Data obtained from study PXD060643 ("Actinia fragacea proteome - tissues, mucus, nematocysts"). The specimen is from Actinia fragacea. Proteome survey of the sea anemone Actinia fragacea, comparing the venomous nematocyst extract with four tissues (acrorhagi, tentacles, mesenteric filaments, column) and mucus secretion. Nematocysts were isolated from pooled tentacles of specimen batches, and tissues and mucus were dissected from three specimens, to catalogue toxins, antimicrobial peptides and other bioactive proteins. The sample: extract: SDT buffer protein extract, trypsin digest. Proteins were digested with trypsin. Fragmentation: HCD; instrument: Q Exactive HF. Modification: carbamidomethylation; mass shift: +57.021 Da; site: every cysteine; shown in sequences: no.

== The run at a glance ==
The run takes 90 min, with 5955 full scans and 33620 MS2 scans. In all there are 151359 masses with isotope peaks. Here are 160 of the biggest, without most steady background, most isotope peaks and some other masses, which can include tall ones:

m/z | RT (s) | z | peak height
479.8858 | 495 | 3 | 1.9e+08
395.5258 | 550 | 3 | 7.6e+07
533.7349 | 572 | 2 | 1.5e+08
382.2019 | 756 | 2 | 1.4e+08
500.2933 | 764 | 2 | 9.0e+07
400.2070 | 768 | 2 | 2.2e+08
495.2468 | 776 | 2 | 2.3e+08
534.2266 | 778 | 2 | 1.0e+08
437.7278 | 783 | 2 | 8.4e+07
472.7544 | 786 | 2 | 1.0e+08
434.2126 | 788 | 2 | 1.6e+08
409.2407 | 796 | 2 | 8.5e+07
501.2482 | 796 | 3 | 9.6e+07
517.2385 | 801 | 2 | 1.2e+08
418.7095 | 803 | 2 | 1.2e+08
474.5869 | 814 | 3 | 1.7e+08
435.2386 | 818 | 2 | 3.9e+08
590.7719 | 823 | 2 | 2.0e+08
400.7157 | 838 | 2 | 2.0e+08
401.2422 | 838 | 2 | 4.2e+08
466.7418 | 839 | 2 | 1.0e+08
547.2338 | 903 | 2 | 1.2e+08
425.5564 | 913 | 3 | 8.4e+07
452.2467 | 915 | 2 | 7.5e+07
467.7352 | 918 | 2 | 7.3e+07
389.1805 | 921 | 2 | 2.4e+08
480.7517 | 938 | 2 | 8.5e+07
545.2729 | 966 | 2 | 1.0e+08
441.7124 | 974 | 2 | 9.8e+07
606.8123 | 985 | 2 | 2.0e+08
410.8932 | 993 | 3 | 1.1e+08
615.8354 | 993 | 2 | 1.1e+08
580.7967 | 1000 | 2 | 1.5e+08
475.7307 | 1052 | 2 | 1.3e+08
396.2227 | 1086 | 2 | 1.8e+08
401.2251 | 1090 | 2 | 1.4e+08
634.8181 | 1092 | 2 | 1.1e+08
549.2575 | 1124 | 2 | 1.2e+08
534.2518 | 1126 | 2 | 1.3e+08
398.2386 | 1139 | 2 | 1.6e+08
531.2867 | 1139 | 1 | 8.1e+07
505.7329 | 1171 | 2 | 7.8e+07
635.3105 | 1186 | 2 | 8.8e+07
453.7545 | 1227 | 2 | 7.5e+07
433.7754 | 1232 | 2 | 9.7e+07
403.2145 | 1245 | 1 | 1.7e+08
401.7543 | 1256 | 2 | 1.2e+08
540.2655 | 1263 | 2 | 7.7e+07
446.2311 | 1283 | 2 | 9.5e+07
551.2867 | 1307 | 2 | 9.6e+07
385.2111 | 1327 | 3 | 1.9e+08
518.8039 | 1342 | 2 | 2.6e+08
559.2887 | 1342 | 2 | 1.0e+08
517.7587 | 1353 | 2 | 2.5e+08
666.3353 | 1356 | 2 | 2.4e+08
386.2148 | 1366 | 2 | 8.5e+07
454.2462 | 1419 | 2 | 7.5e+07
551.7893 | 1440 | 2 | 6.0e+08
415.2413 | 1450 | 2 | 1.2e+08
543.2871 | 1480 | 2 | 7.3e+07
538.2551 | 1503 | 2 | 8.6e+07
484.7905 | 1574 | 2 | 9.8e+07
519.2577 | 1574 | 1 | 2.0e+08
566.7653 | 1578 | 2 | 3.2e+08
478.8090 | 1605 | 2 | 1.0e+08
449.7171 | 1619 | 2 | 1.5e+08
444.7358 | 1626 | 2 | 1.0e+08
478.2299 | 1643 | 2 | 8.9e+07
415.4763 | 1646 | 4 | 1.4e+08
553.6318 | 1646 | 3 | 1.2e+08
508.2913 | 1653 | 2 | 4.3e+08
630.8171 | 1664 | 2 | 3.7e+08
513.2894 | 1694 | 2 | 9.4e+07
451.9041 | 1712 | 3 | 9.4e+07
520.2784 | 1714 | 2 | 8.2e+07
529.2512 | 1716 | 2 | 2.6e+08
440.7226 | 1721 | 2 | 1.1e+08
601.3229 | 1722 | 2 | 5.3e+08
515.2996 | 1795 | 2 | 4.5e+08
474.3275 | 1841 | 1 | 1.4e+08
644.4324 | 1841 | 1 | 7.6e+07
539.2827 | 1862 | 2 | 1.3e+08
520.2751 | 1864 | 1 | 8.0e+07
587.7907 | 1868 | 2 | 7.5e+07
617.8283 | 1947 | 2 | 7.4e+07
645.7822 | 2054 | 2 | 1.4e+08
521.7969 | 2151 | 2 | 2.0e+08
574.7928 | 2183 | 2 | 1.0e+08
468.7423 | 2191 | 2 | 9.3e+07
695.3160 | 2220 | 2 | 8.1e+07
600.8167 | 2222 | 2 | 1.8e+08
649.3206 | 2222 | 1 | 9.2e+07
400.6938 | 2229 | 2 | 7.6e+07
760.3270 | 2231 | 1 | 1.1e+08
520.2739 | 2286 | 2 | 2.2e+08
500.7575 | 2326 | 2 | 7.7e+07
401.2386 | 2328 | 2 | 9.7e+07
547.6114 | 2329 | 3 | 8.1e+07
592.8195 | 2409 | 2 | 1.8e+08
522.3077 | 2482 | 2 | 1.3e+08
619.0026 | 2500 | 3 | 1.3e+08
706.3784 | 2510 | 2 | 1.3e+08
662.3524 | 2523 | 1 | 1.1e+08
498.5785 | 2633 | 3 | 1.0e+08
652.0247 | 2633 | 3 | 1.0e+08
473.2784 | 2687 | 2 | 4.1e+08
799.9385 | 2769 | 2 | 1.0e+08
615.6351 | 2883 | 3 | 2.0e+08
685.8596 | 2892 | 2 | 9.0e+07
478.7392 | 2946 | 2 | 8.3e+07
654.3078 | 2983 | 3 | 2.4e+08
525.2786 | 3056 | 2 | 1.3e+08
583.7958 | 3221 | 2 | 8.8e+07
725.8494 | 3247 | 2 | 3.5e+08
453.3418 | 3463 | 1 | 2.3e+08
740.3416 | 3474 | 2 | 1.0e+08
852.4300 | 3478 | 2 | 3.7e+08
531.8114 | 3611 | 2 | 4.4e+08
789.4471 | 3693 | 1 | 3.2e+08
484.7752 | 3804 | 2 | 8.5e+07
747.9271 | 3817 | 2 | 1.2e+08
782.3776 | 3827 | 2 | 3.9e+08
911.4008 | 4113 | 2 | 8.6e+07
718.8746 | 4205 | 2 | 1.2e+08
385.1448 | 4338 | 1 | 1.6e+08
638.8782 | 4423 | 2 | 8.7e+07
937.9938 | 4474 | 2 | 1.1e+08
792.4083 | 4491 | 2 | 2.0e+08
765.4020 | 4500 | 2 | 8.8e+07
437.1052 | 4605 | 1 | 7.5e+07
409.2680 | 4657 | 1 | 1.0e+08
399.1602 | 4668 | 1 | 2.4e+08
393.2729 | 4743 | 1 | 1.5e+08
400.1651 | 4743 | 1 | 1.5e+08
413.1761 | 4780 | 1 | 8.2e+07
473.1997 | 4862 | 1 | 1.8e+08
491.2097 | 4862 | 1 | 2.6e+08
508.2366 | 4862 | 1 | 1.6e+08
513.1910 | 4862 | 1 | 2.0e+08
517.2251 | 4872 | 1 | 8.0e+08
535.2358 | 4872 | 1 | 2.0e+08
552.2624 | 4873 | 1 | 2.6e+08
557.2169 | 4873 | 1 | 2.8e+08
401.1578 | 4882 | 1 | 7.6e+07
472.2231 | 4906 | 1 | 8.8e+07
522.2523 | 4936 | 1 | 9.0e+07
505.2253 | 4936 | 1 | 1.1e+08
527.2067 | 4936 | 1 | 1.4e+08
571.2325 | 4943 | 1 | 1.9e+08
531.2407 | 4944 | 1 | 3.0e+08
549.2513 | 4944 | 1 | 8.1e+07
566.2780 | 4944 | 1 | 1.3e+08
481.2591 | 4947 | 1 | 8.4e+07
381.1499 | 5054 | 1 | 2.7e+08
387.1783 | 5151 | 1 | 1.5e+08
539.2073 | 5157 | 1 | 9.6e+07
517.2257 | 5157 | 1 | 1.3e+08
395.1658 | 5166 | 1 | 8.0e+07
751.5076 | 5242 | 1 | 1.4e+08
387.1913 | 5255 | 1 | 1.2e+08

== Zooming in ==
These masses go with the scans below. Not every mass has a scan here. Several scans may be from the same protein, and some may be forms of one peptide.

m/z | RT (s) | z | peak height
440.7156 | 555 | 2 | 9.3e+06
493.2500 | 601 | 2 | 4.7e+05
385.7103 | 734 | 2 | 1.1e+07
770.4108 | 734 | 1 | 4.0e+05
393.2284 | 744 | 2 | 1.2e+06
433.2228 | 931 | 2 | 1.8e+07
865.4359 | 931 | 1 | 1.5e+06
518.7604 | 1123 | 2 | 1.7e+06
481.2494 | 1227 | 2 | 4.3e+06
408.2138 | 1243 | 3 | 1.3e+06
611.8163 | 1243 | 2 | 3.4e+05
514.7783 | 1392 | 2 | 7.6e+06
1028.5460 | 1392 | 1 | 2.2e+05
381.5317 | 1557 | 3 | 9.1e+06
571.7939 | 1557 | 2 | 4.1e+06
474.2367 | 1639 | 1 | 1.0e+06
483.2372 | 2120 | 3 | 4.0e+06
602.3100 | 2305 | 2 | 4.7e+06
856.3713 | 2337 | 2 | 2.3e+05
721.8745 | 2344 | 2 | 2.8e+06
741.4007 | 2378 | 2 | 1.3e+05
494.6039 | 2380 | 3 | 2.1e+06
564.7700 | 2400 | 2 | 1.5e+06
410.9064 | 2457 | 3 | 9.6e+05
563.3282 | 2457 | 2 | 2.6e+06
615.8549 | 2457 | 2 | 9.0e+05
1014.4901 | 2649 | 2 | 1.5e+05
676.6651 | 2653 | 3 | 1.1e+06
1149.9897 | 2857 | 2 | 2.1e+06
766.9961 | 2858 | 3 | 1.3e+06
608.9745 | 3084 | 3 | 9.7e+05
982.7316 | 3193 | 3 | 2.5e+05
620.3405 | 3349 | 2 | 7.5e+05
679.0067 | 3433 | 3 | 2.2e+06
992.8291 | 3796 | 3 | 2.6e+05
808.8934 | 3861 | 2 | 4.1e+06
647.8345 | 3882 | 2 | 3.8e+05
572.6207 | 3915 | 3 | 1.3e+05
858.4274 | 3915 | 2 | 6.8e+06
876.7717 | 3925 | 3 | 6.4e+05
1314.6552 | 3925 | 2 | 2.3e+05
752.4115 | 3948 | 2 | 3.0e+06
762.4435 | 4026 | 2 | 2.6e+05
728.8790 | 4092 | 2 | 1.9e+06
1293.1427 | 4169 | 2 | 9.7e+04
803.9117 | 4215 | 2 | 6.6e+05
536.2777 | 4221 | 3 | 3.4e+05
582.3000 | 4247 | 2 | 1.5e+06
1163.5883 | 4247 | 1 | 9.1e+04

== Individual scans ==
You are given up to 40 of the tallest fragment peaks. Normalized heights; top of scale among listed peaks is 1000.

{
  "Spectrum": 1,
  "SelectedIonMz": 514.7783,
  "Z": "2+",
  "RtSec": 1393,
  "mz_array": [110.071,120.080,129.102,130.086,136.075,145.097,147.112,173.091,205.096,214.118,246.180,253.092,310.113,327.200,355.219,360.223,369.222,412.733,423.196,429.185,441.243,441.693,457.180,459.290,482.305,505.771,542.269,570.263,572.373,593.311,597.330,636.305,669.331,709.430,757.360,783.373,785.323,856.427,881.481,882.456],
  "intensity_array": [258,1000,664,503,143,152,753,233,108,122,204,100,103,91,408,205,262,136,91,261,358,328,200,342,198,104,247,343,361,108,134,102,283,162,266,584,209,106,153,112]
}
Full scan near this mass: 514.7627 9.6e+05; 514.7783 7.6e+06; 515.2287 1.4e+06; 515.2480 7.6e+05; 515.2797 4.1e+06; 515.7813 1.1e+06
Interpreted peaks: imm F 120.080, y1 147.112, y1-H2O 129.102, b7 783.373, y1-NH3 130.086, y6^2 355.219, y5 572.373, y8^2 441.243, b5 570.263, y4 459.290, b6 669.331, a4 429.185, imm H 110.071, a5 542.269, y3 360.223, y2 246.180, b4 457.180, y6 709.430, y8 881.481, y7^2 412.733, internal VN 214.118, b2 205.096, p-H2O^2 505.771, internal GDH 310.113, internal DH 253.092, internal LVN 327.200, internal GDHL 423.196
Best match: FGDHLVNVK
Assignment confidence: almost certain, 99%

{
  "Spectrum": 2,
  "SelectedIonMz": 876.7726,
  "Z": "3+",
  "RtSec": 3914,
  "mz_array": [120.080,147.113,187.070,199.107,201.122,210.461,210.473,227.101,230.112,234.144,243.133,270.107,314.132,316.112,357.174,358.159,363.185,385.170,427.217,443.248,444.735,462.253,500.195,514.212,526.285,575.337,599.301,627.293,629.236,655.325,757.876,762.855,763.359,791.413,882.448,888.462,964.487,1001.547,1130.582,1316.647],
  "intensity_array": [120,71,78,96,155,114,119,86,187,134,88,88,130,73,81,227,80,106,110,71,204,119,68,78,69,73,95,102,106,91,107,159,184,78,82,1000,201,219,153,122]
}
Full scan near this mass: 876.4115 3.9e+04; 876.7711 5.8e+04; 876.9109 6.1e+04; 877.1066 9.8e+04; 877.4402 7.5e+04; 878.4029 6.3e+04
Interpreted peaks: y8 888.462, b3 358.159, y9 1001.547, y8^2 444.735, internal QT 230.112, internal TV 201.122, y10 1130.582, y2 234.144, internal DPT 314.132, y12 1316.647, y4 462.253, internal ELPS 427.217, y14^2 757.876, internal PTGE 385.170, internal PTGEEL 627.293, internal PT 199.107, b5 599.301, internal PSEIVE 655.325, b2 243.133, b8-H2O 882.448, internal DLQ 357.174, y3 363.185, internal PTGEE 514.212, y7 791.413, internal GE 187.070, y5 575.337, internal GEE 316.112, y1 147.113, internal PSEIV 526.285
Best match: IEDLQTTVVDPTGEELPSEIVESK
Assignment confidence: almost certain, 99%

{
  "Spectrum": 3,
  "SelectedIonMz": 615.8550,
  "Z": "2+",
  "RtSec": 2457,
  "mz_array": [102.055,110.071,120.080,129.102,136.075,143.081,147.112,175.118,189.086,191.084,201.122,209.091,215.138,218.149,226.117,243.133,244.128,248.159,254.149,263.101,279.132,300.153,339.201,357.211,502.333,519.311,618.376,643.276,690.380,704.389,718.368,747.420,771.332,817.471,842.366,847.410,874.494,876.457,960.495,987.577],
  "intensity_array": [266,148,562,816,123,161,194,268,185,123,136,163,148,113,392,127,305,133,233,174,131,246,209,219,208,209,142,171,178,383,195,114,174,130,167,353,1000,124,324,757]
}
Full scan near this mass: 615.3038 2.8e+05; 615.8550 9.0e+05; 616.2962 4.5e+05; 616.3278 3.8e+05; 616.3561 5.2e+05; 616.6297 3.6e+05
Interpreted peaks: y8 874.494, y9 987.577, b2-H2O 226.117, y6 704.389, b2 244.128, y1 175.118, b3 357.211, b3-H2O 339.201, y4 502.333, y7 817.471
Best match: DKLGISDTLIR
Assignment confidence: almost certain, 99%

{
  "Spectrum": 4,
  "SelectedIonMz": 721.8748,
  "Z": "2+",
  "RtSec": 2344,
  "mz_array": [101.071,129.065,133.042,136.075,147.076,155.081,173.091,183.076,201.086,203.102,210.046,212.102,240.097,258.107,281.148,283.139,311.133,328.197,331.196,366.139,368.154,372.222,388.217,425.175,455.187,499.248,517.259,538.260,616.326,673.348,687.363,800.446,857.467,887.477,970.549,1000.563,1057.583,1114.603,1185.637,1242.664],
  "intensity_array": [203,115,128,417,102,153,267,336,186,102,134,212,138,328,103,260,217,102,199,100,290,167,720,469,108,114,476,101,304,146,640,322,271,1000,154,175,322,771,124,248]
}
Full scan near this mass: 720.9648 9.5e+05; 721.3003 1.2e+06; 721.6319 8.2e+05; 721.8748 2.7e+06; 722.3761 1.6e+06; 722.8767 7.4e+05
Interpreted peaks: b2-H2O 183.076, b3 258.107, y9 857.467, a2 173.091, y14 1242.664, b2 201.086, y4 372.222, y10 970.549, y7 673.348, b3-H2O 240.097, y13 1185.637, b6-H2O 455.187
Best match: EAGSGALALSVDGPAK
Assignment confidence: highly likely, 90%

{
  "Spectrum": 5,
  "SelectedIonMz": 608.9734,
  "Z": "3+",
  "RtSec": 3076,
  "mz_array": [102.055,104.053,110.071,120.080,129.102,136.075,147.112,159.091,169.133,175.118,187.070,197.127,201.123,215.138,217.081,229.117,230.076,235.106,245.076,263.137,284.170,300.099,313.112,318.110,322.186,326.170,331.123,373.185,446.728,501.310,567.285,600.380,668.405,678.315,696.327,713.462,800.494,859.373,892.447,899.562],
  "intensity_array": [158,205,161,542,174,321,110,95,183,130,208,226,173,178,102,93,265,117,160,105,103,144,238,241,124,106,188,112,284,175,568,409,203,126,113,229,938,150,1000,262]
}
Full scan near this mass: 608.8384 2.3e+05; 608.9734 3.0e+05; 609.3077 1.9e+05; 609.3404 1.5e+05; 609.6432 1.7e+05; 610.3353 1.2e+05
Interpreted peaks: y8 892.447, y5 567.285, imm F 120.080, y8^2 446.728, b2 230.076, b3-H2O 313.112, b3 331.123, y1-H2O 129.102, imm H 110.071, imm E 102.055, y6-H2O 678.315, y6 696.327, y1 147.112, internal PVE 326.170, y2 284.170
Best match: DNTLGVSFVPVEPGEHK
Assignment confidence: highly likely, 90%

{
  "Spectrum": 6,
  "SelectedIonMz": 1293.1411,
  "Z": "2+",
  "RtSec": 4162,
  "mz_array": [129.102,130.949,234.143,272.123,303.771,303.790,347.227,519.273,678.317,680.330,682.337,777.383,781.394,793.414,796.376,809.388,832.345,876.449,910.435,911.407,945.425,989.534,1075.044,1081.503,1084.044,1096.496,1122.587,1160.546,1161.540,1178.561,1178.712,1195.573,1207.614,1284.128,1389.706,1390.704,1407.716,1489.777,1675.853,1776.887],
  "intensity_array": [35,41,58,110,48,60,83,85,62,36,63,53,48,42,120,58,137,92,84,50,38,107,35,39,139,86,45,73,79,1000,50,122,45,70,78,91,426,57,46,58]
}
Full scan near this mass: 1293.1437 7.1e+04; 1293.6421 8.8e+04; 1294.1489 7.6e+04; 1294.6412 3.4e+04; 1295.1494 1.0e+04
Interpreted peaks: y11 1178.561, b14 1407.716, y21^2 1084.044, b12 1195.573, y7 796.376, b3 272.123, y13 1390.704, b11 1096.496, y5 519.273, b9 910.435, y3 347.227, y11-NH3 1161.540, b14-H2O 1389.706, y11-H2O 1160.546, p-H2O^2 1284.128, y6 682.337, y17 1776.887, y2 234.143, b8 809.388, y14 1489.777, y8 911.407, b16^2 781.394, y16 1675.853, y10 1081.503, y1-H2O 129.102, y21-H2O^2 1075.044
Best match: GDVFPVGHTADVVIPGLDNYGDLSK
Assignment confidence: almost certain, 99%

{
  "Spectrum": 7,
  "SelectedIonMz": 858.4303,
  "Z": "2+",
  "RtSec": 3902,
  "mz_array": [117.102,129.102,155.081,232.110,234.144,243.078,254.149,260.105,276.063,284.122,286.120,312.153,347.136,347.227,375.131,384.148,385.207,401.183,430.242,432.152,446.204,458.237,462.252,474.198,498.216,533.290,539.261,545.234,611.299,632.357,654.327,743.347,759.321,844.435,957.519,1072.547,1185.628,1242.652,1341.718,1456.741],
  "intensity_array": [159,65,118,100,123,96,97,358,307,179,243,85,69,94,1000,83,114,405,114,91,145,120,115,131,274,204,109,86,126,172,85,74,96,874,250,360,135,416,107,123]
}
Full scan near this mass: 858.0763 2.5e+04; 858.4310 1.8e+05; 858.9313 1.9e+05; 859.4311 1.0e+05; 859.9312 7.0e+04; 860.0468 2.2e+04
Interpreted peaks: b3 375.131, y8 844.435, y12 1242.652, y10 1072.547, b2 260.105, internal CD 276.063, internal PDVAD 498.216, y9 957.519, y5 533.290, y6 632.357, a4 446.204, y11 1185.628, b4 474.198, internal PDVADI 611.299, y14 1456.741, y2 234.144, y4 462.252, internal DVGL 385.207, y13 1341.718, a2 232.110, y3 347.227, internal CDVG 432.152, internal PDV 312.153, a3 347.136, y1-H2O 129.102
Best match: VCDVGLDIPDVADISK
Assignment confidence: almost certain, 99%

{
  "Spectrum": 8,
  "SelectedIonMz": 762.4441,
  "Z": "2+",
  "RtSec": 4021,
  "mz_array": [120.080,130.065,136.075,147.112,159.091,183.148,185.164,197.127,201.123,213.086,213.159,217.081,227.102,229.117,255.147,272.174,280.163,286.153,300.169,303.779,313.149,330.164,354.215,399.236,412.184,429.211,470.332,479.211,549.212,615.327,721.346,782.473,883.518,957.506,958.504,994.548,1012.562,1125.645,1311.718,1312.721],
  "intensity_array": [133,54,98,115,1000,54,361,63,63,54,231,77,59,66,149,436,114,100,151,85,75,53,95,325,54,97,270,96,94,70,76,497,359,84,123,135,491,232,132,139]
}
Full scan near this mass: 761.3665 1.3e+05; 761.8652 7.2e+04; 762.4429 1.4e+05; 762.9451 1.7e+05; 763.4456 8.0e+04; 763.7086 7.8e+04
Interpreted peaks: imm W 159.091, y7 782.473, y9 1012.562, internal WI-CO 272.174, a2 185.164, y8 883.518, b3 399.236, y4 470.332, y10 1125.645, b2 213.159, internal WI 300.169, y11 M+1 1312.721, y9-H2O 994.548, y11 1311.718, y1 147.112, internal VW 286.153, internal WIE 429.211, internal PTN 313.149
Best match: IVWIETPTNPLLK
Assignment confidence: almost certain, 99%

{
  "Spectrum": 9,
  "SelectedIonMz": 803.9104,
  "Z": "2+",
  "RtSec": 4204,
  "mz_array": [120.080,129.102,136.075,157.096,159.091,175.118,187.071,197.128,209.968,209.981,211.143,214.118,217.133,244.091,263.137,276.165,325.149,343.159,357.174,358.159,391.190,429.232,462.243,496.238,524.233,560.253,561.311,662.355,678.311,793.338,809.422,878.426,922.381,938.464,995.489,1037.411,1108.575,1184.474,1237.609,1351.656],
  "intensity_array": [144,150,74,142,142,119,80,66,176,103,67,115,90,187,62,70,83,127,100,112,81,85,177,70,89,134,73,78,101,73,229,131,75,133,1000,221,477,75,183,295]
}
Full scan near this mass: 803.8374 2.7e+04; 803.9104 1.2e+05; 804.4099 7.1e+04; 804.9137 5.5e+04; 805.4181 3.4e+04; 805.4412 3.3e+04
Interpreted peaks: y8 995.489, y9 1108.575, y11 1351.656, y6 809.422, internal NE 244.091, y10 1237.609, y3 462.243, a2 129.102, imm F 120.080, b2 157.096, imm W 159.091, y7 938.464, internal VNE 343.159, y1 175.118, internal VN 214.118, internal NEL 357.174, internal VNE-H2O 325.149, internal GE 187.071, y5 662.355, y4 561.311, y2 276.165
Best match: GVVNELGEFTVWTR
Assignment confidence: almost certain, 99%

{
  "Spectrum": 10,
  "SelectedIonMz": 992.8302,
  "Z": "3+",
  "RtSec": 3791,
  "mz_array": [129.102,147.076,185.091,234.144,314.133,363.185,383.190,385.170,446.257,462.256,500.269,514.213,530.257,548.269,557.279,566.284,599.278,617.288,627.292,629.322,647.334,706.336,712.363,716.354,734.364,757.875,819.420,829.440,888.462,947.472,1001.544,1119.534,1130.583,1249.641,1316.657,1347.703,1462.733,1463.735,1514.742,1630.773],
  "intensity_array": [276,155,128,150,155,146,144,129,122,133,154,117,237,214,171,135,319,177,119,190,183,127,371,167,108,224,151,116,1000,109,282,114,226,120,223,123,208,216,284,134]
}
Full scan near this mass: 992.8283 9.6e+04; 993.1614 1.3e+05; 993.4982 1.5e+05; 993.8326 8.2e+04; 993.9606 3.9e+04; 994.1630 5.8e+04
Relative to scan 2, this peptide measures about 348.17 Da heavier. Shared peaks include scan 2's y2, y3, y4, y8, y9, y10, y12 and y14^2. Shifted by that mass: scan 2's b3 to 706.336 (b6 here), b5 to 947.472 (b8 here).
Interpreted peaks: y8 888.462, y14 1514.742, y9 1001.544, y1-H2O 129.102, y10 1130.583, y14^2 757.875, y12 1316.657, b13 M+1 1463.735, b13 1462.733, y10-NH3^2 557.279, internal DPT 314.133, b7 819.420, y2 234.144, y3 363.185, b10-H2O^2 566.284, y4 462.256, internal PTGE 385.170, internal PS 185.091, b6 706.336, b12 1347.703, internal PTGEEL 627.292, internal PTGEE 514.213, b8 947.472
Best match: GYKIEDLQTTVVDPTGEELPSEIVESK
Assignment confidence: highly likely, 90%

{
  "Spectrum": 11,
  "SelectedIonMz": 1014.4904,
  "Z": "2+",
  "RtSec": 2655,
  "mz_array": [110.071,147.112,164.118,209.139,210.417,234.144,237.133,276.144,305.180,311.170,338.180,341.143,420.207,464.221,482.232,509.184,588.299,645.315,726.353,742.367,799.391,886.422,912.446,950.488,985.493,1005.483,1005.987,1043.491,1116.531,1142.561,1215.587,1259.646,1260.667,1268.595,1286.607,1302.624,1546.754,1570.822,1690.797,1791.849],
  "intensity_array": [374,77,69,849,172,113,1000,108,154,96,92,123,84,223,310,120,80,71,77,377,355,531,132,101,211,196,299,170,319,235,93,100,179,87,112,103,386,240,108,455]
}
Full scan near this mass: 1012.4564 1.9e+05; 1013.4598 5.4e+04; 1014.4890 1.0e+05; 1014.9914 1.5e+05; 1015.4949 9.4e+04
Interpreted peaks: b2 237.133, a2 209.139, y10 886.422, y19 1791.849, y16 1546.754, y8 742.367, imm H 110.071, y9 799.391, y12 1116.531, b5 482.232, p-NH3^2 1005.987, b11 1142.561, b5-H2O 464.221, y11 985.493, p-H2O^2 1005.483, b10 1043.491, y3 305.180, b9 912.446, internal GPAD 341.143, y2 234.144, b13 1286.607, y18 1690.797, y14 1302.624, y13 1215.587, b3 338.180, b13-H2O 1268.595, y4 420.207, y6 588.299, y1 147.112, b7 726.353, y7 645.315
Best match: HVTGSPFSVMVSGPGPADASK
Assignment confidence: almost certain, 99%

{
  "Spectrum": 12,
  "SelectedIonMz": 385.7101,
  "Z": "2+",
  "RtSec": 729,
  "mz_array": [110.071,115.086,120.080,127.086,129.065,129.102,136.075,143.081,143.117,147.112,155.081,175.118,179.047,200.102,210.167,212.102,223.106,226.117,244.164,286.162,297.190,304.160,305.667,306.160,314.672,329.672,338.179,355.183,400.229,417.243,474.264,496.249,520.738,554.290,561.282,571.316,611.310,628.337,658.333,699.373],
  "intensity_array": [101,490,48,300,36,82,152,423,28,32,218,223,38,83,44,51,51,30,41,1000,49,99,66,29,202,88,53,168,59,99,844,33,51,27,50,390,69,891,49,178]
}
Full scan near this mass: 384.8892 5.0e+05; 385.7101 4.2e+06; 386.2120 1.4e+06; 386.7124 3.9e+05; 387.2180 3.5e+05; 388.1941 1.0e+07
Interpreted peaks: y5^2 286.162, y6 628.337, y4 474.264, a2 115.086, b2 143.081, y5 571.316, internal GP-CO 127.086, y1 175.118, internal GP 155.081, y6^2 314.672, y7 699.373, y3 417.243, y2 304.160, b3 200.102, y6-NH3 611.310, y6-H2O^2 305.667, internal GPG 212.102, internal AG 129.065, internal AGP 226.117, y6-NH3^2 306.160, y5-NH3 554.290
Best match: AAGPGLER
Assignment confidence: almost certain, 99%

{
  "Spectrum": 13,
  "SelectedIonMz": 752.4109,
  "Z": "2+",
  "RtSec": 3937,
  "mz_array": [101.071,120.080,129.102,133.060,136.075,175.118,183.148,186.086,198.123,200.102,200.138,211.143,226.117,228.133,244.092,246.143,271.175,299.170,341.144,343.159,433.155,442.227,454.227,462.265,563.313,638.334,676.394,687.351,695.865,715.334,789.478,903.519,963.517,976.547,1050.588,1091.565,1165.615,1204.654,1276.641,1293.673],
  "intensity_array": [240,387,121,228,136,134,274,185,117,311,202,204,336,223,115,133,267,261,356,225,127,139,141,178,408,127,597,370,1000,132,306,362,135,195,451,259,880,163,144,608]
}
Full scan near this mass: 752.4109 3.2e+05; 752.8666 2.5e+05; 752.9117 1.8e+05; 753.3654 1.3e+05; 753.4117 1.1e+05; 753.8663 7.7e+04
Interpreted peaks: y12^2 695.865, y10 1165.615, y11 1293.673, y6 676.394, y9 1050.588, y5 563.313, imm F 120.080, y12-NH3^2 687.351, y8 903.519, internal PQD 341.144, internal PQ 226.117, y7 789.478, a2 183.148, y2-NH3 271.175, imm Q 101.071, internal NL 228.133, b2 211.143, internal NL-CO 200.138, y4 462.265, y11-NH3 1276.641, b4 454.227, y1 175.118, b6 715.334, y11-H2O^2 638.334, internal PQ-CO 198.123, internal QD 244.092
Best match: LPQDFNLLTSSLR
Assignment confidence: almost certain, 99%

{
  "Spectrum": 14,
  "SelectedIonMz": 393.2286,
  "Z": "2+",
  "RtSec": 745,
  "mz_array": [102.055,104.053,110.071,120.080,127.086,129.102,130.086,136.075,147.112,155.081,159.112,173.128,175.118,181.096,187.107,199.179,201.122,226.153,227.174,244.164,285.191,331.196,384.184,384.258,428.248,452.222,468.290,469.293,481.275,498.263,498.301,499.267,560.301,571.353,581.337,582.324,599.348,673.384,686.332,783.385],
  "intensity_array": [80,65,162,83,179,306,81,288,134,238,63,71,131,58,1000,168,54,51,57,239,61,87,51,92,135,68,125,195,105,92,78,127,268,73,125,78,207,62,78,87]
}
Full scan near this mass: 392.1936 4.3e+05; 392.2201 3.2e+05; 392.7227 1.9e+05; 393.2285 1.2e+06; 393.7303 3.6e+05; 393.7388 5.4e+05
Interpreted peaks: y2 187.107, b6 599.348, b6-H2O 581.337, b5-NH3 481.275, b4 384.258, b6-NH3 582.324, b5 498.301, a6 571.353, b3 285.191, y4-H2O 384.184
Best match: KGVVNTPA
Assignment confidence: almost certain, 98%

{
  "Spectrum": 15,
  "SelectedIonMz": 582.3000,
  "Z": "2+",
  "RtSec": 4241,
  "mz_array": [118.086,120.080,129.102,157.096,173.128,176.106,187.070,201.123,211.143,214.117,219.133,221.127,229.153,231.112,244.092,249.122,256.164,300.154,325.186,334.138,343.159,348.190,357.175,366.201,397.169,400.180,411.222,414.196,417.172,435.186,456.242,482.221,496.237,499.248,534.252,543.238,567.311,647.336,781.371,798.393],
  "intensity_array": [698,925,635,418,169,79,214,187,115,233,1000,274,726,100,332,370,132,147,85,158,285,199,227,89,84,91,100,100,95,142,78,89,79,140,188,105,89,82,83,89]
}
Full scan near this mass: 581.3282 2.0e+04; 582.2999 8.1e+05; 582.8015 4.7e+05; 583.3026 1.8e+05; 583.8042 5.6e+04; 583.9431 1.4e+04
Against scan 9, the neutral mass is about 443.22 Da lighter. Shared peaks include scan 9's b2. Moved by the same mass: that scan's y4 to 118.086 (y1 here), y5 to 219.133 (y2 here), y6 to 366.201 (y3 here).
Interpreted peaks: y2 219.133, imm F 120.080, y1 118.086, a2 129.102, b2 157.096, internal FT 249.122, internal NE 244.092, internal VNE 343.159, internal FT-CO 221.127, internal VN 214.117, internal NEL 357.175, internal GE 187.070, y3-H2O 348.190, y5-H2O 534.252, y2-H2O 201.123, internal GEF 334.138, internal ELG 300.154, internal GEFT 435.186, b5 499.248, b3 256.164, internal NELG 414.196, internal FT-H2O 231.112, b8 798.393, b5-NH3 482.221, y3 366.201, b8-NH3 781.371, y6-H2O 647.336, internal VNEL 456.242
Best match: GVVNELGEFTV
Assignment confidence: almost certain, 99%

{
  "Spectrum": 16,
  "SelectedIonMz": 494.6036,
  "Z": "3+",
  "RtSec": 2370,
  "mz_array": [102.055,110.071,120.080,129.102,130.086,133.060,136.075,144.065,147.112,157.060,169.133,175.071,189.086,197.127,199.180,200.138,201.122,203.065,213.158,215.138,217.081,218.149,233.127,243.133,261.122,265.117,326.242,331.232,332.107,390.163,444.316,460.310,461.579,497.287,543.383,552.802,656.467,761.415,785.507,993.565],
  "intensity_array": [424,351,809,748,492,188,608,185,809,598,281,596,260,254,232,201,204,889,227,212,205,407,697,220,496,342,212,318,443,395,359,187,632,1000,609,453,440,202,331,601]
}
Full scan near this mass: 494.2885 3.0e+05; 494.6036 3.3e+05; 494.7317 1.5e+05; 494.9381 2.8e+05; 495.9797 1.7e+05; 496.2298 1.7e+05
Interpreted peaks: y9^2 497.287, y1 147.112, y1-H2O 129.102, y12^3 461.579, imm Y 136.075, y9 993.565, y1-NH3 130.086, y10-H2O^2 552.802, imm E 102.055, internal PYE 390.163, imm H 110.071, a2 169.133, b2 197.127, y4 460.310
Best match: VPYEPGEHLISIK
Assignment confidence: highly likely, 85%
Also possible: something else (less likely, 15%)

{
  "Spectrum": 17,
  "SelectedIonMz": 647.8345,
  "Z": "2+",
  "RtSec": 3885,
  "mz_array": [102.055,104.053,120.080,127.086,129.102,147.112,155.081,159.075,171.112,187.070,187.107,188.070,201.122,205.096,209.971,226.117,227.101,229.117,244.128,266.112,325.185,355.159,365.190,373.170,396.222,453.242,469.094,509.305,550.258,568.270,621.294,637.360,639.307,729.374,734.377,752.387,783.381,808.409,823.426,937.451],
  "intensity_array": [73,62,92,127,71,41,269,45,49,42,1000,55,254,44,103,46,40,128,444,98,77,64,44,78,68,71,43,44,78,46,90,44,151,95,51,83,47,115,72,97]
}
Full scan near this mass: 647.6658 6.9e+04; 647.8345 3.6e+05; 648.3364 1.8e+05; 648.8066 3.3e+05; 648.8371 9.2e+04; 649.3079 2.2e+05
Interpreted peaks: y2 187.107, y3 244.128, internal GP 155.081, internal VE-CO 201.122, b8 639.307, internal VE 229.117, internal GP-CO 127.086, b8-H2O 621.294, b9 752.387, b7-H2O 550.258, y4 373.170, internal PGGL 325.185, imm E 102.055, b10 823.426, internal PGGLA 396.222, y4-H2O 355.159, b9-H2O 734.377, internal GL 171.112, b7 568.270, y3-H2O 226.117, a2 159.075, internal PGGLAI 509.305, b2 187.070
Best match: DAGPGGLAIAVEGPA
Assignment confidence: almost certain, 99%

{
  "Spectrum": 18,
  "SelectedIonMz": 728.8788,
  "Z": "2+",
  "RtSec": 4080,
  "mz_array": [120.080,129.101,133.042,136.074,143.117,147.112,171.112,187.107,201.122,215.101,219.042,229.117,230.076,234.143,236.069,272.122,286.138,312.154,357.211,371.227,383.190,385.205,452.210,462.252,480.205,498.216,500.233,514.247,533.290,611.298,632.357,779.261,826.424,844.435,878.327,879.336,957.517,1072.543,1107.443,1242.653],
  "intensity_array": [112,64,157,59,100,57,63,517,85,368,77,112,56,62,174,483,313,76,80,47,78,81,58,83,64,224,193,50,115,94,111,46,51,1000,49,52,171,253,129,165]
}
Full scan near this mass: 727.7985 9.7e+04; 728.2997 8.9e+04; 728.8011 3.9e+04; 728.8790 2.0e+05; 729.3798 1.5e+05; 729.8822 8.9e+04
Against scan 7, this peptide measures about 259.10 Da lighter. Recurring here: scan 7's y2, y4, y5, y6, y8, y9, y10 and y12. Moved by the same mass: that scan's b4 to 215.101 (b2 here).
Interpreted peaks: y8 844.435, a2 187.107, b3 272.122, b2 215.101, internal GLD 286.138, y10 1072.543, internal PDVAD 498.216, b5 500.233, y9 957.517, y12 1242.653, y5 533.290, internal LD 229.117, y6 632.357, internal GL-CO 143.117, internal PDVADI 611.298, internal IS 201.122, y4 462.252, b4 385.205, a4 357.211, internal PDVA 383.190, internal PDV 312.154, y1-H2O 129.101, internal GL 171.112, y2 234.143, y1 147.112, y8-H2O 826.424
Best match: DVGLDIPDVADISK
Assignment confidence: almost certain, 99%

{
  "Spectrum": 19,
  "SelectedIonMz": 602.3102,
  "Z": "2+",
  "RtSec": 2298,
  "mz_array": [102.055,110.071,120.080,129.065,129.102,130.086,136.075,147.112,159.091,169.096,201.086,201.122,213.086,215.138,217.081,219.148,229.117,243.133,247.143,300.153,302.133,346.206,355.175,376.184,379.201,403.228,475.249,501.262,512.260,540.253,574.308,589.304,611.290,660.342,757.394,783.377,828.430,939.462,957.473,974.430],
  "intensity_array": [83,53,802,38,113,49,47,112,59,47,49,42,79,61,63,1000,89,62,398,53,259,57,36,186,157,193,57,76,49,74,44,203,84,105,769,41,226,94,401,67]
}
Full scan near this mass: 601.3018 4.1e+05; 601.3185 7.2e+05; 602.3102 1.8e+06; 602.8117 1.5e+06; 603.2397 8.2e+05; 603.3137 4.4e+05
Interpreted peaks: a2 219.148, imm F 120.080, y8 757.394, y10 957.473, b2 247.143, y9 828.430, y6 589.304, y5 403.228, b3 376.184, y8^2 379.201, y1-H2O 129.102, y1 147.112, y7 660.342, y10-H2O 939.462, internal VE 229.117, imm E 102.055, internal PAWGGA 540.253, imm W 159.091, y4 346.206, internal VEA 300.153, y1-NH3 130.086, internal EA 201.086, internal AP 169.096, y2-NH3 201.122, b7-H2O 783.377, internal GA 129.065, internal PAW 355.175
Best match: FVEAPAWGGAAK
Assignment confidence: almost certain, 99%

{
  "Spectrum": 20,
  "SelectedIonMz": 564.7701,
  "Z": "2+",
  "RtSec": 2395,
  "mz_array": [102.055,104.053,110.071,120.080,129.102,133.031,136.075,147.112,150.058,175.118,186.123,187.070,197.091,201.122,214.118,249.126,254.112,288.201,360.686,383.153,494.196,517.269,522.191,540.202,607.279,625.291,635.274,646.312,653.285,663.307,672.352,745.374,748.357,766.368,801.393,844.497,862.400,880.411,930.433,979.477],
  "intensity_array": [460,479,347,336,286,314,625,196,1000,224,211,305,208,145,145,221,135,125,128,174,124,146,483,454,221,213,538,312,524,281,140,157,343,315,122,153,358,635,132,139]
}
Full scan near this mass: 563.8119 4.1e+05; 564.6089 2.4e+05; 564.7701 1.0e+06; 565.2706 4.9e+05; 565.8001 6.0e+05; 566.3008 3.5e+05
Interpreted peaks: y1 150.058, b8 880.411, b6-H2O 635.274, b6 653.285, b5-H2O 522.191, imm M 104.053, a1 102.055, b5 540.202, b8-H2O 862.400, imm H 110.071, b7-H2O 748.357, b7 766.368, internal GE 187.070, y2 249.126, a6 625.291, internal NV-CO 186.123, internal NV 214.118, b9 979.477
Best match: ESGEHIINVM
Assignment confidence: almost certain, 99%

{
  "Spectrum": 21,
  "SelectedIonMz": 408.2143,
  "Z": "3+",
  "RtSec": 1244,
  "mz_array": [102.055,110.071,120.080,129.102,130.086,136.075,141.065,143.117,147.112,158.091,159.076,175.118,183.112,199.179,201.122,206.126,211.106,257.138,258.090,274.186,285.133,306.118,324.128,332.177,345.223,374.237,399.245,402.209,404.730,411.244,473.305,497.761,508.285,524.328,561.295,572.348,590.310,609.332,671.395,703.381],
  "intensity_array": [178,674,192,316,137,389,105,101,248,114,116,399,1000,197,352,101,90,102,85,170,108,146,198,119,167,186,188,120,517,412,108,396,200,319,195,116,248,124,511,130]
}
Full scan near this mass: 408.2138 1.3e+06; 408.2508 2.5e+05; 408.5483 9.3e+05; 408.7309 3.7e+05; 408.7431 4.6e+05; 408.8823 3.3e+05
Interpreted peaks: imm H 110.071, y6^2 404.730, y5 671.395, y3 411.244, y1 175.118, y8^2 497.761, a2 201.122, y4 524.328, internal GEH 324.128, imm F 120.080, a1 102.055, y2 274.186, internal GEH-H2O 306.118, p-H2O^3 402.209, y8^3 332.177, y1-NH3 158.091, internal HF 285.133, internal HF-CO 257.138, y3^2 206.126, b2-H2O 211.106
Best match: EVGEHFIHVR
Assignment confidence: almost certain, 99%

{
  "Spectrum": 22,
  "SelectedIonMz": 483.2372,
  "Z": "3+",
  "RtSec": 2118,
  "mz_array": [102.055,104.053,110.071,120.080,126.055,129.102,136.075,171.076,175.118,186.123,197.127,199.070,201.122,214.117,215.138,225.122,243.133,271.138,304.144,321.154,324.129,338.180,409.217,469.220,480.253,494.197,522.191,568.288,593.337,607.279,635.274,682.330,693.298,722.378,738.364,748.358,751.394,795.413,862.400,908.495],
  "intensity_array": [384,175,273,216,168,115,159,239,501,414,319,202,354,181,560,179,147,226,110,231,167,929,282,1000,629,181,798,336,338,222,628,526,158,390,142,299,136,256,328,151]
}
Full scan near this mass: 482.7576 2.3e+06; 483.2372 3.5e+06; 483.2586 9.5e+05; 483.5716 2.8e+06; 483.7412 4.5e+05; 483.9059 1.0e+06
Interpreted peaks: y3 469.220, y2 338.180, b5-H2O 522.191, b6-H2O 635.274, y5 682.330, y1 175.118, internal NV-CO 186.123, a1 102.055, y4 568.288, b8-H2O 862.400, b7-H2O 748.358, imm H 110.071, y6 795.413, y2-NH3 321.154, b2-H2O 199.070, internal NV 214.117, imm M 104.053, internal GEH 324.129, imm Y 136.075, y7 908.495
Best match: ESGEHIINVMYR
Assignment confidence: almost certain, 99%

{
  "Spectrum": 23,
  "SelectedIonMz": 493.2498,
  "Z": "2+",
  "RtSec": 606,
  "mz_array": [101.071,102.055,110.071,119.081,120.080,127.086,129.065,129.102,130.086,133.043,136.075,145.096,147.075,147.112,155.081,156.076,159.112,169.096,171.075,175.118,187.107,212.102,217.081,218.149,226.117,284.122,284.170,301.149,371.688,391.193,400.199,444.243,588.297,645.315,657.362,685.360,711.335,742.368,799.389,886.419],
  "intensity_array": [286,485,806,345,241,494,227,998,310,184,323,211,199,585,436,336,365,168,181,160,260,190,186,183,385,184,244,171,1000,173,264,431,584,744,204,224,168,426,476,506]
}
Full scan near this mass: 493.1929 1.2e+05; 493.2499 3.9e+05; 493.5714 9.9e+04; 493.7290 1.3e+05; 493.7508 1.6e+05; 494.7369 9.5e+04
Against scan 11, this peptide measures about 1042.48 Da lighter. Shared peaks include scan 11's y1, y6, y7, y8, y9 and y10.
Interpreted peaks: y8^2 371.688, y1-H2O 129.102, y7 645.315, y1 147.112, y6 588.297, y10 886.419, internal GP-CO 127.086, y9 799.389, internal GP 155.081, y8 742.368, b3-H2O 226.117, a2 159.112, y1-NH3 130.086, y9^2 400.199, b2 187.107, internal GPG 212.102, internal PAD 284.122, y9-H2O^2 391.193, b2-H2O 169.096
Best match: VSGPGPADASK
Assignment confidence: almost certain, 99%

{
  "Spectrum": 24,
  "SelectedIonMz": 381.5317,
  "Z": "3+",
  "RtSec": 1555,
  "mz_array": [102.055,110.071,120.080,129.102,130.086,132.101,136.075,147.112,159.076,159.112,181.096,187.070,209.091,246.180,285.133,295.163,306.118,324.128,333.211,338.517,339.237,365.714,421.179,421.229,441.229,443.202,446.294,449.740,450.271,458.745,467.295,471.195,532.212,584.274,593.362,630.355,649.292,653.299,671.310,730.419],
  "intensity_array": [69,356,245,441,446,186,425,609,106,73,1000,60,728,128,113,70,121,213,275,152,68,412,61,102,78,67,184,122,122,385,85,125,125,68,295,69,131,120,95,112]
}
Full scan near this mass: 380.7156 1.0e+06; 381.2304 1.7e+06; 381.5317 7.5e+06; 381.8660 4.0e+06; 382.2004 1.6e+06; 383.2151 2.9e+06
Interpreted peaks: b2-H2O 209.091, y1 147.112, y1-NH3 130.086, y1-H2O 129.102, y6^2 365.714, y8^2 458.745, imm H 110.071, y5 593.362, y3 333.211, imm F 120.080, internal GEH 324.128, y4 446.294, y9^3 338.517, y2 246.180, b5-H2O 532.212, internal GEHF 471.195, y8-H2O^2 449.740, internal GEH-H2O 306.118, internal HF 285.133, y6 730.419, internal GE-CO 159.076, y7-H2O^2 421.229, a1 102.055, internal PGEH 421.179, internal GE 187.070
Best match: EPGEHFLSVK
Assignment confidence: almost certain, 99%

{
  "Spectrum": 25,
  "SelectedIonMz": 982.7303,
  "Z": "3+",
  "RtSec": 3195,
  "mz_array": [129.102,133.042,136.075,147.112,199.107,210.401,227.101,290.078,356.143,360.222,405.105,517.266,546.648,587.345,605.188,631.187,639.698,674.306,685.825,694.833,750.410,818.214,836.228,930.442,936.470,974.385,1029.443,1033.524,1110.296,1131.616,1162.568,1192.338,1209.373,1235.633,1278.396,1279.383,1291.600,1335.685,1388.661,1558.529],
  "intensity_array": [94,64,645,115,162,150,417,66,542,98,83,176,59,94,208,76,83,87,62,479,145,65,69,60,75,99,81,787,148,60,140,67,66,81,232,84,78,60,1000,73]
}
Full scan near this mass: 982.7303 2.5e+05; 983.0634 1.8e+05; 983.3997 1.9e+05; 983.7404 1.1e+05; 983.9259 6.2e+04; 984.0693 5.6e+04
Interpreted peaks: y12 1388.661, y9 1033.524, imm Y 136.075, internal PEE 356.143, y12^2 694.833, internal PE 227.101, b12-H2O 1278.396, y9^2 517.266, internal PE-CO 199.107, b10 1110.296, y6 750.410, y10 1162.568, y1 147.112, y3 360.222, y5 587.345, y1-H2O 129.102, internal PGEYNI 674.306, b12-NH3 1279.383, b3 405.105, y11 1291.600, y8 936.470, b14 1558.529, b8 836.228, b11-NH3 1192.338, b2 290.078, b11 1209.373, b8-H2O 818.214, a1 133.042, y12-H2O^2 685.825
Best match: CEDN[Deamidated]GDGSCNVSYVPEEPGEYNINVK
Assignment confidence: more likely than not, 80%
Also possible: something else (less likely, 20%)

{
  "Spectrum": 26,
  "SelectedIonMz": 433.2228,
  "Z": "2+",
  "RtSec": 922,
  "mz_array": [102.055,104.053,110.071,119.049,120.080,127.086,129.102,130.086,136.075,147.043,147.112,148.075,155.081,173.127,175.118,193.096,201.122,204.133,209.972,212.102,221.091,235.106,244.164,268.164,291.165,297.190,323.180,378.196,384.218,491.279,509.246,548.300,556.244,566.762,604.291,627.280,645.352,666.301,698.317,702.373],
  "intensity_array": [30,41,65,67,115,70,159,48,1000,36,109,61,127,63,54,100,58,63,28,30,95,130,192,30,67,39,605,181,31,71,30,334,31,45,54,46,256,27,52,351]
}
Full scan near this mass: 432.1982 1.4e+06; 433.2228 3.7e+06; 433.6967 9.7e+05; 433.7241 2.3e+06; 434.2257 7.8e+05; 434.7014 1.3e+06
Interpreted peaks: imm Y 136.075, y7^2 323.180, y8 702.373, y6 548.300, y7 645.352, y4 378.196, y1-H2O 129.102, internal GP 155.081, y1 147.112, a2 193.096, b2 221.091, y5 491.279, internal GP-CO 127.086, y3 291.165, y2 204.133, internal LS-CO 173.127, internal LS 201.122, y1-NH3 130.086, internal GPG 212.102, internal PGL 268.164
Best match: YGPGLSSGK
Assignment confidence: almost certain, 99%

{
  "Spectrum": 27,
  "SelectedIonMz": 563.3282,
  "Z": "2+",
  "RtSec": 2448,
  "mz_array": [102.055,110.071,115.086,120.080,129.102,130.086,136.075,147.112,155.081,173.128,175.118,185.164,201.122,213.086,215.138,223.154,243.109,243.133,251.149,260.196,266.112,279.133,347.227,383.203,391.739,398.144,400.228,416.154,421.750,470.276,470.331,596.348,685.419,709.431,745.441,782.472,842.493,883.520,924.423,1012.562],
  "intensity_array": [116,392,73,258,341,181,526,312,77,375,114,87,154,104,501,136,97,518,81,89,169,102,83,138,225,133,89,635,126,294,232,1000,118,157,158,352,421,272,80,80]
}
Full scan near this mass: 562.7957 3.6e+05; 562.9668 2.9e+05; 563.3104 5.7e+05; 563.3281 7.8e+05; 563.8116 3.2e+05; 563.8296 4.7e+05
Compared with scan 8, the neutral mass is about 398.23 Da lighter. Recurring here: that scan's y1, y4, y7, y8 and y9.
Interpreted peaks: b2 243.133, a2 215.138, y7 782.472, y1-H2O 129.102, y1 147.112, y8 883.520, y4 470.331, y7^2 391.739, y1-NH3 130.086, y6 685.419, imm E 102.055, y2 260.196, y9 1012.562
Best match: IETPTNPLLK
Assignment confidence: almost certain, 99%

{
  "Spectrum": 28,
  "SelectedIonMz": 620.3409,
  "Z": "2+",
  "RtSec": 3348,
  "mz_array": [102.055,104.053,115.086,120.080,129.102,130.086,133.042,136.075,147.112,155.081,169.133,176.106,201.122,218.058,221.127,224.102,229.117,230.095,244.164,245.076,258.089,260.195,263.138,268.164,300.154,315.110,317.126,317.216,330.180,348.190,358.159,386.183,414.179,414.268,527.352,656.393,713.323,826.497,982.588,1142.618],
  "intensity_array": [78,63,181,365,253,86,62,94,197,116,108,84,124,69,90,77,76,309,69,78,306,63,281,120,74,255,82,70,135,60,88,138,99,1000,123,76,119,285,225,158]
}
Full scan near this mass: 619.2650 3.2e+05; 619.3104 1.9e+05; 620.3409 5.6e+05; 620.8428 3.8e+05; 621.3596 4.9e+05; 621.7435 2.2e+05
Interpreted peaks: y4 414.268, a2 230.095, b2 258.089, y8 826.497, b3 315.110, y1-H2O 129.102, y10 982.588, y1 147.112, y11 1142.618, a4 386.183, y5 527.352, internal IPG 268.164, b7 713.323, internal PG 155.081, b4 414.179, y1-NH3 130.086, internal CGV 317.126, imm E 102.055, y6 656.393, internal GLE 300.154, y3 317.216, internal CG 218.058, y2 260.195, imm C(cam) 133.042
Best match: PCGVGLEIPGLK
Assignment confidence: almost certain, 99%

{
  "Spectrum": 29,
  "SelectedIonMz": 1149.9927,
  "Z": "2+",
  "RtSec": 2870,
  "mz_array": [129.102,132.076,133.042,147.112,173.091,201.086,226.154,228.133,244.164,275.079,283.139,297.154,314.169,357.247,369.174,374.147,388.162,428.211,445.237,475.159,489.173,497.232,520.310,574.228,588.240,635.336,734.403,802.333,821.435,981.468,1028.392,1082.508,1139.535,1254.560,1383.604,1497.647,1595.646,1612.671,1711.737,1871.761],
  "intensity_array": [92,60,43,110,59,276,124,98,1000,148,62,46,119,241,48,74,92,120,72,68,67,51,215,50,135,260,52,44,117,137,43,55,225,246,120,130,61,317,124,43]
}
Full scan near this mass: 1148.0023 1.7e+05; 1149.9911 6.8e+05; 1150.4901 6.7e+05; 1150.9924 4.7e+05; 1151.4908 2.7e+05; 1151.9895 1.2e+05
Interpreted peaks: y2 244.164, y14 1612.671, b2 201.086, y5 635.336, y11 1254.560, y3 357.247, y10 1139.535, y4 520.310, internal NC 275.079, y8 981.468, b5 588.240, y13 1497.647, y15 1711.737, y2-H2O 226.154, y12 1383.604, b4 428.211, b3 314.169, y7 821.435, y1 147.112, internal IN 228.133, y1-H2O 129.102, internal INC 388.162, internal NCV 374.147, internal NCVD 489.173, y14-NH3 1595.646, a2 173.091, y9 1082.508, y6 734.403, b7 802.333, b9-NH3 1028.392, imm C(cam) 133.042, y16 1871.761
Best match: AEINCVDNEDGTCSVDYLPK
Assignment confidence: almost certain, 99%

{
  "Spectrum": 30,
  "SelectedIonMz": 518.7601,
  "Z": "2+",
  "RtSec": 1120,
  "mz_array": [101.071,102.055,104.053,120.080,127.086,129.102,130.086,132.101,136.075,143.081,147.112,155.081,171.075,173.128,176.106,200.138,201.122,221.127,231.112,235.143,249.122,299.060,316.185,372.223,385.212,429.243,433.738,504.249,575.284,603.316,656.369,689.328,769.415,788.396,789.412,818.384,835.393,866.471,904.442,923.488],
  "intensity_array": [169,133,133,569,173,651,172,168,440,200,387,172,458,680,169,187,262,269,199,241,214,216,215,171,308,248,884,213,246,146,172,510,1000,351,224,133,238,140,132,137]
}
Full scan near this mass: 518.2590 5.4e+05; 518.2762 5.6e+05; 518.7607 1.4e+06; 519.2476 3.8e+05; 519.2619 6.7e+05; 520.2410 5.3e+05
Interpreted peaks: imm F 120.080, y7 689.328, y8 788.396, a2 221.127, y6 575.284, b2 249.122, y5 504.249, b2-H2O 231.112
Best match: FTVNASNAGR
Assignment confidence: highly likely, 90%

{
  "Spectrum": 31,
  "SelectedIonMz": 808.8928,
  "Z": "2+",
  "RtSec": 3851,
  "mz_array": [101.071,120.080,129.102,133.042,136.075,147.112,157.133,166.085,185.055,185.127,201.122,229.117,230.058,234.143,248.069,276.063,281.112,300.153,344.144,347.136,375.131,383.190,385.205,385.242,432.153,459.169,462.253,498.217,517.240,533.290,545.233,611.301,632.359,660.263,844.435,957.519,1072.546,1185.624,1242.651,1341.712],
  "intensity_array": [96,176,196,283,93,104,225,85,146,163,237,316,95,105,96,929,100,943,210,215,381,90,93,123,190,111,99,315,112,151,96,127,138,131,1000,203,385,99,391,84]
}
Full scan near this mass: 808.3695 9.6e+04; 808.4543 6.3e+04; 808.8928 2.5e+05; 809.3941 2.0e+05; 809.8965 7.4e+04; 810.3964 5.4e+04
Against scan 7, the neutral mass is about 99.08 Da lighter. Shared peaks include scan 7's y5, y6, y8, y9, y10, y11, y12 and y13. Moved by the same mass: that scan's b3 to 276.063 (b2 here), b4 to 375.131 (b3 here).
Interpreted peaks: y8 844.435, internal ADI 300.153, b2 276.063, y12 1242.651, y10 1072.546, b3 375.131, internal LD 229.117, internal PDVAD 498.217, a1 133.042, internal IS 201.122, a3 347.136, y9 957.519, y1-H2O 129.102, b4 432.153, y5 533.290, y6 632.359, b6 660.263, internal PDVADI 611.301, a5 517.240, y2 234.143, y1 147.112, y4 462.253, y11 1185.624, b5 545.233, a2 248.069, internal DVGL 385.205, internal PDVA 383.190, y13 1341.712
Best match: CDVGLDIPDVADISK
Assignment confidence: almost certain, 99%

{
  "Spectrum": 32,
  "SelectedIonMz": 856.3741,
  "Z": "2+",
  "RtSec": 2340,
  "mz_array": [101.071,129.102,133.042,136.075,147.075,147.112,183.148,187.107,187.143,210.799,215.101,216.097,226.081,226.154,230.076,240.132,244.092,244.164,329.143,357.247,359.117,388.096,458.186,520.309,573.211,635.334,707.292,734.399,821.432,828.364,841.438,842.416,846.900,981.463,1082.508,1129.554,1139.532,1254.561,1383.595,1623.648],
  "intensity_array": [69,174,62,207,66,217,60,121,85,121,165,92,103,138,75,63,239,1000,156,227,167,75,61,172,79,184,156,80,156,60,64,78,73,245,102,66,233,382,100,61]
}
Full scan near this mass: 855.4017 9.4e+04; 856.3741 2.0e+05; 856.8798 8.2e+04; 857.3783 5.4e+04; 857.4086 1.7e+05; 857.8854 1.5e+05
Relative to scan 29, this peptide measures about 587.24 Da lighter. Recurring here: scan 29's y5, y6, y7, y8, y9, y10, y11 and y12. Moved by the same mass: that scan's b7 to 215.101 (b2 here).
Interpreted peaks: y2 244.164, y11 1254.561, y8 981.463, internal NE 244.092, y10 1139.532, y3 357.247, y1 147.112, imm Y 136.075, y5 635.334, y1-H2O 129.102, y4 520.309, internal DNE 359.117, b2 215.101, y7 821.432, b3 329.143, y2-H2O 226.154, a2 187.107, internal NE-H2O 226.081, y9 1082.508, y12 1383.595, internal NE-CO 216.097, y6 734.399, b5 573.211, internal DN 230.076, imm C(cam) 133.042, b4 458.186
Best match: VDNEDGTCSVDYLPK
Assignment confidence: almost certain, 99%

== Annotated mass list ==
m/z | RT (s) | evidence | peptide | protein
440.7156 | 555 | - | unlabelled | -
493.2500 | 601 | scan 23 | VSGPGPADASK | Filamin-A-like (A0A6P8IWE9)
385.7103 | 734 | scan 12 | AAGPGLER | Filamin-A-like (A0A6P8IWE9)
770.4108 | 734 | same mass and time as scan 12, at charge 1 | AAGPGLER | Filamin-A-like (A0A6P8IWE9)
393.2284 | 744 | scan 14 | KGVVNTPA | Filamin-A-like (A0A6P8IWE9)
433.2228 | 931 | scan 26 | YGPGLSSGK | Filamin-A-like (A0A6P8IWE9)
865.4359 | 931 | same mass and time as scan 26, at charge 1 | YGPGLSSGK | Filamin-A-like (A0A6P8IWE9)
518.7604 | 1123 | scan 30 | FTVNASNAGR | Filamin-A-like (A0A6P8IWE9)
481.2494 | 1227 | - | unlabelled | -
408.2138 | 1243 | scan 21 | EVGEHFIHVR | Filamin-A-like (A0A6P8IWE9)
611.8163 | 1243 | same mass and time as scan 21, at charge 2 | EVGEHFIHVR | Filamin-A-like (A0A6P8IWE9)
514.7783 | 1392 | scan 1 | FGDHLVNVK | Filamin-A-like (A0A6P8IWE9)
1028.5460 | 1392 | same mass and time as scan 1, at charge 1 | FGDHLVNVK | Filamin-A-like (A0A6P8IWE9)
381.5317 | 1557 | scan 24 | EPGEHFLSVK | Filamin-A-like (A0A6P8IWE9)
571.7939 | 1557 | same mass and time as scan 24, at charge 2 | EPGEHFLSVK | Filamin-A-like (A0A6P8IWE9)
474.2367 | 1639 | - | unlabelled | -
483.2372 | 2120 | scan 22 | ESGEHIINVMYR | Filamin-A-like (A0A6P8IWE9)
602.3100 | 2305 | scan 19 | FVEAPAWGGAAK | Filamin-A-like (A0A6P8IWE9)
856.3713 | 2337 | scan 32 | VDNEDGTCSVDYLPK | Filamin-A-like (A0A6P8IWE9)
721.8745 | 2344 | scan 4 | EAGSGALALSVDGPAK | Filamin-A-like (A0A6P8IWE9)
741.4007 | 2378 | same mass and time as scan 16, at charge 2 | VPYEPGEHLISIK | Filamin-A-like (A0A6P8IWE9)
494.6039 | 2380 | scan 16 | VPYEPGEHLISIK | Filamin-A-like (A0A6P8IWE9)
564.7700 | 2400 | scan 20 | ESGEHIINVM | Filamin-A-like (A0A6P8IWE9)
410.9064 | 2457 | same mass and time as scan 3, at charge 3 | DKLGISDTLIR | cystathionine gamma-lyase (A0A6P8HG42)
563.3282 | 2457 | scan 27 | IETPTNPLLK | cystathionine gamma-lyase (A0A6P8HG42)
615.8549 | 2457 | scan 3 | DKLGISDTLIR | cystathionine gamma-lyase (A0A6P8HG42)
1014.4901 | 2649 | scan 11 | HVTGSPFSVMVSGPGPADASK | Filamin-A-like (A0A6P8IWE9)
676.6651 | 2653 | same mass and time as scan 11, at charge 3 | HVTGSPFSVMVSGPGPADASK | Filamin-A-like (A0A6P8IWE9)
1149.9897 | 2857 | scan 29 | AEINCVDNEDGTCSVDYLPK | Filamin-A-like (A0A6P8IWE9)
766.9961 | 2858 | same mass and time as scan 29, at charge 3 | AEINCVDNEDGTCSVDYLPK | Filamin-A-like (A0A6P8IWE9)
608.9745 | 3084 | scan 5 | DNTLGVSFVPVEPGEHK | Filamin-A-like (A0A6P8IWE9)
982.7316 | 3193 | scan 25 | CEDN[Deamidated]GDGSCNVSYVPEEPGEYNINVK (uncertain) | Filamin-A-like (A0A6P8IWE9), if the peptide is right
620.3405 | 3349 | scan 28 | PCGVGLEIPGLK | Filamin-A-like (A0A6P8IWE9)
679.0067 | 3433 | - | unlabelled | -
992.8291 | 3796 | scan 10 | GYKIEDLQTTVVDPTGEELPSEIVESK | Filamin-A-like (A0A6P8IWE9)
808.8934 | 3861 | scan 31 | CDVGLDIPDVADISK | Filamin-A-like (A0A6P8IWE9)
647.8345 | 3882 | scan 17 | DAGPGGLAIAVEGPA | Filamin-A-like (A0A6P8IWE9)
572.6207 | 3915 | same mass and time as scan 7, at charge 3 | VCDVGLDIPDVADISK | Filamin-A-like (A0A6P8IWE9)
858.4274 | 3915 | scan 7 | VCDVGLDIPDVADISK | Filamin-A-like (A0A6P8IWE9)
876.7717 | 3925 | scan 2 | IEDLQTTVVDPTGEELPSEIVESK | Filamin-A-like (A0A6P8IWE9)
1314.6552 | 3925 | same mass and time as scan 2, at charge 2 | IEDLQTTVVDPTGEELPSEIVESK | Filamin-A-like (A0A6P8IWE9)
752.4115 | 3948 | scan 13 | LPQDFNLLTSSLR | Filamin-A-like (A0A6P8IWE9)
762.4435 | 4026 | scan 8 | IVWIETPTNPLLK | cystathionine gamma-lyase (A0A6P8HG42)
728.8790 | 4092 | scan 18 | DVGLDIPDVADISK | Filamin-A-like (A0A6P8IWE9)
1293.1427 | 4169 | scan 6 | GDVFPVGHTADVVIPGLDNYGDLSK | Filamin-A-like (A0A6P8IWE9)
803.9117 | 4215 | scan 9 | GVVNELGEFTVWTR | Filamin-A-like (A0A6P8IWE9)
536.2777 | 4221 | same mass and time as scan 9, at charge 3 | GVVNELGEFTVWTR | Filamin-A-like (A0A6P8IWE9)
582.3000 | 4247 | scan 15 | GVVNELGEFTV | Filamin-A-like (A0A6P8IWE9)
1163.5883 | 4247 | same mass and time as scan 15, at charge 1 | GVVNELGEFTV | Filamin-A-like (A0A6P8IWE9)

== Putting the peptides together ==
- Scans 1, 2, 4, 5, 6, 7, 9, 10, 11, 12, 13, 14, 15, 16, 17, 18, 19, 20, 21, 22, 23, 24, 26, 28, 29, 30, 31 and 32: 28 peptides of Filamin-A-like (LOC116305872, A0A6P8IWE9, Actinia tenebrosa). These scans cover residues 1722-1737, 1768-1780, 1801-1825, 1859-1868, 2036-2045, 2118-2134, 2251-2275, 2317-2337, 2347-2354, 2378-2397, 2472-2498, 2510-2521, 2533-2544, 2547-2583, 2702-2710, 2738-2746, 2759-2774 and 2855-2864 of its 2923 residues. Scan 25 may belong here too.
- Scans 3, 8 and 27: 3 peptides of cystathionine gamma-lyase (LOC116290948, A0A6P8HG42, Actinia tenebrosa). These scans cover residues 151-163 and 363-373 of its 400 residues.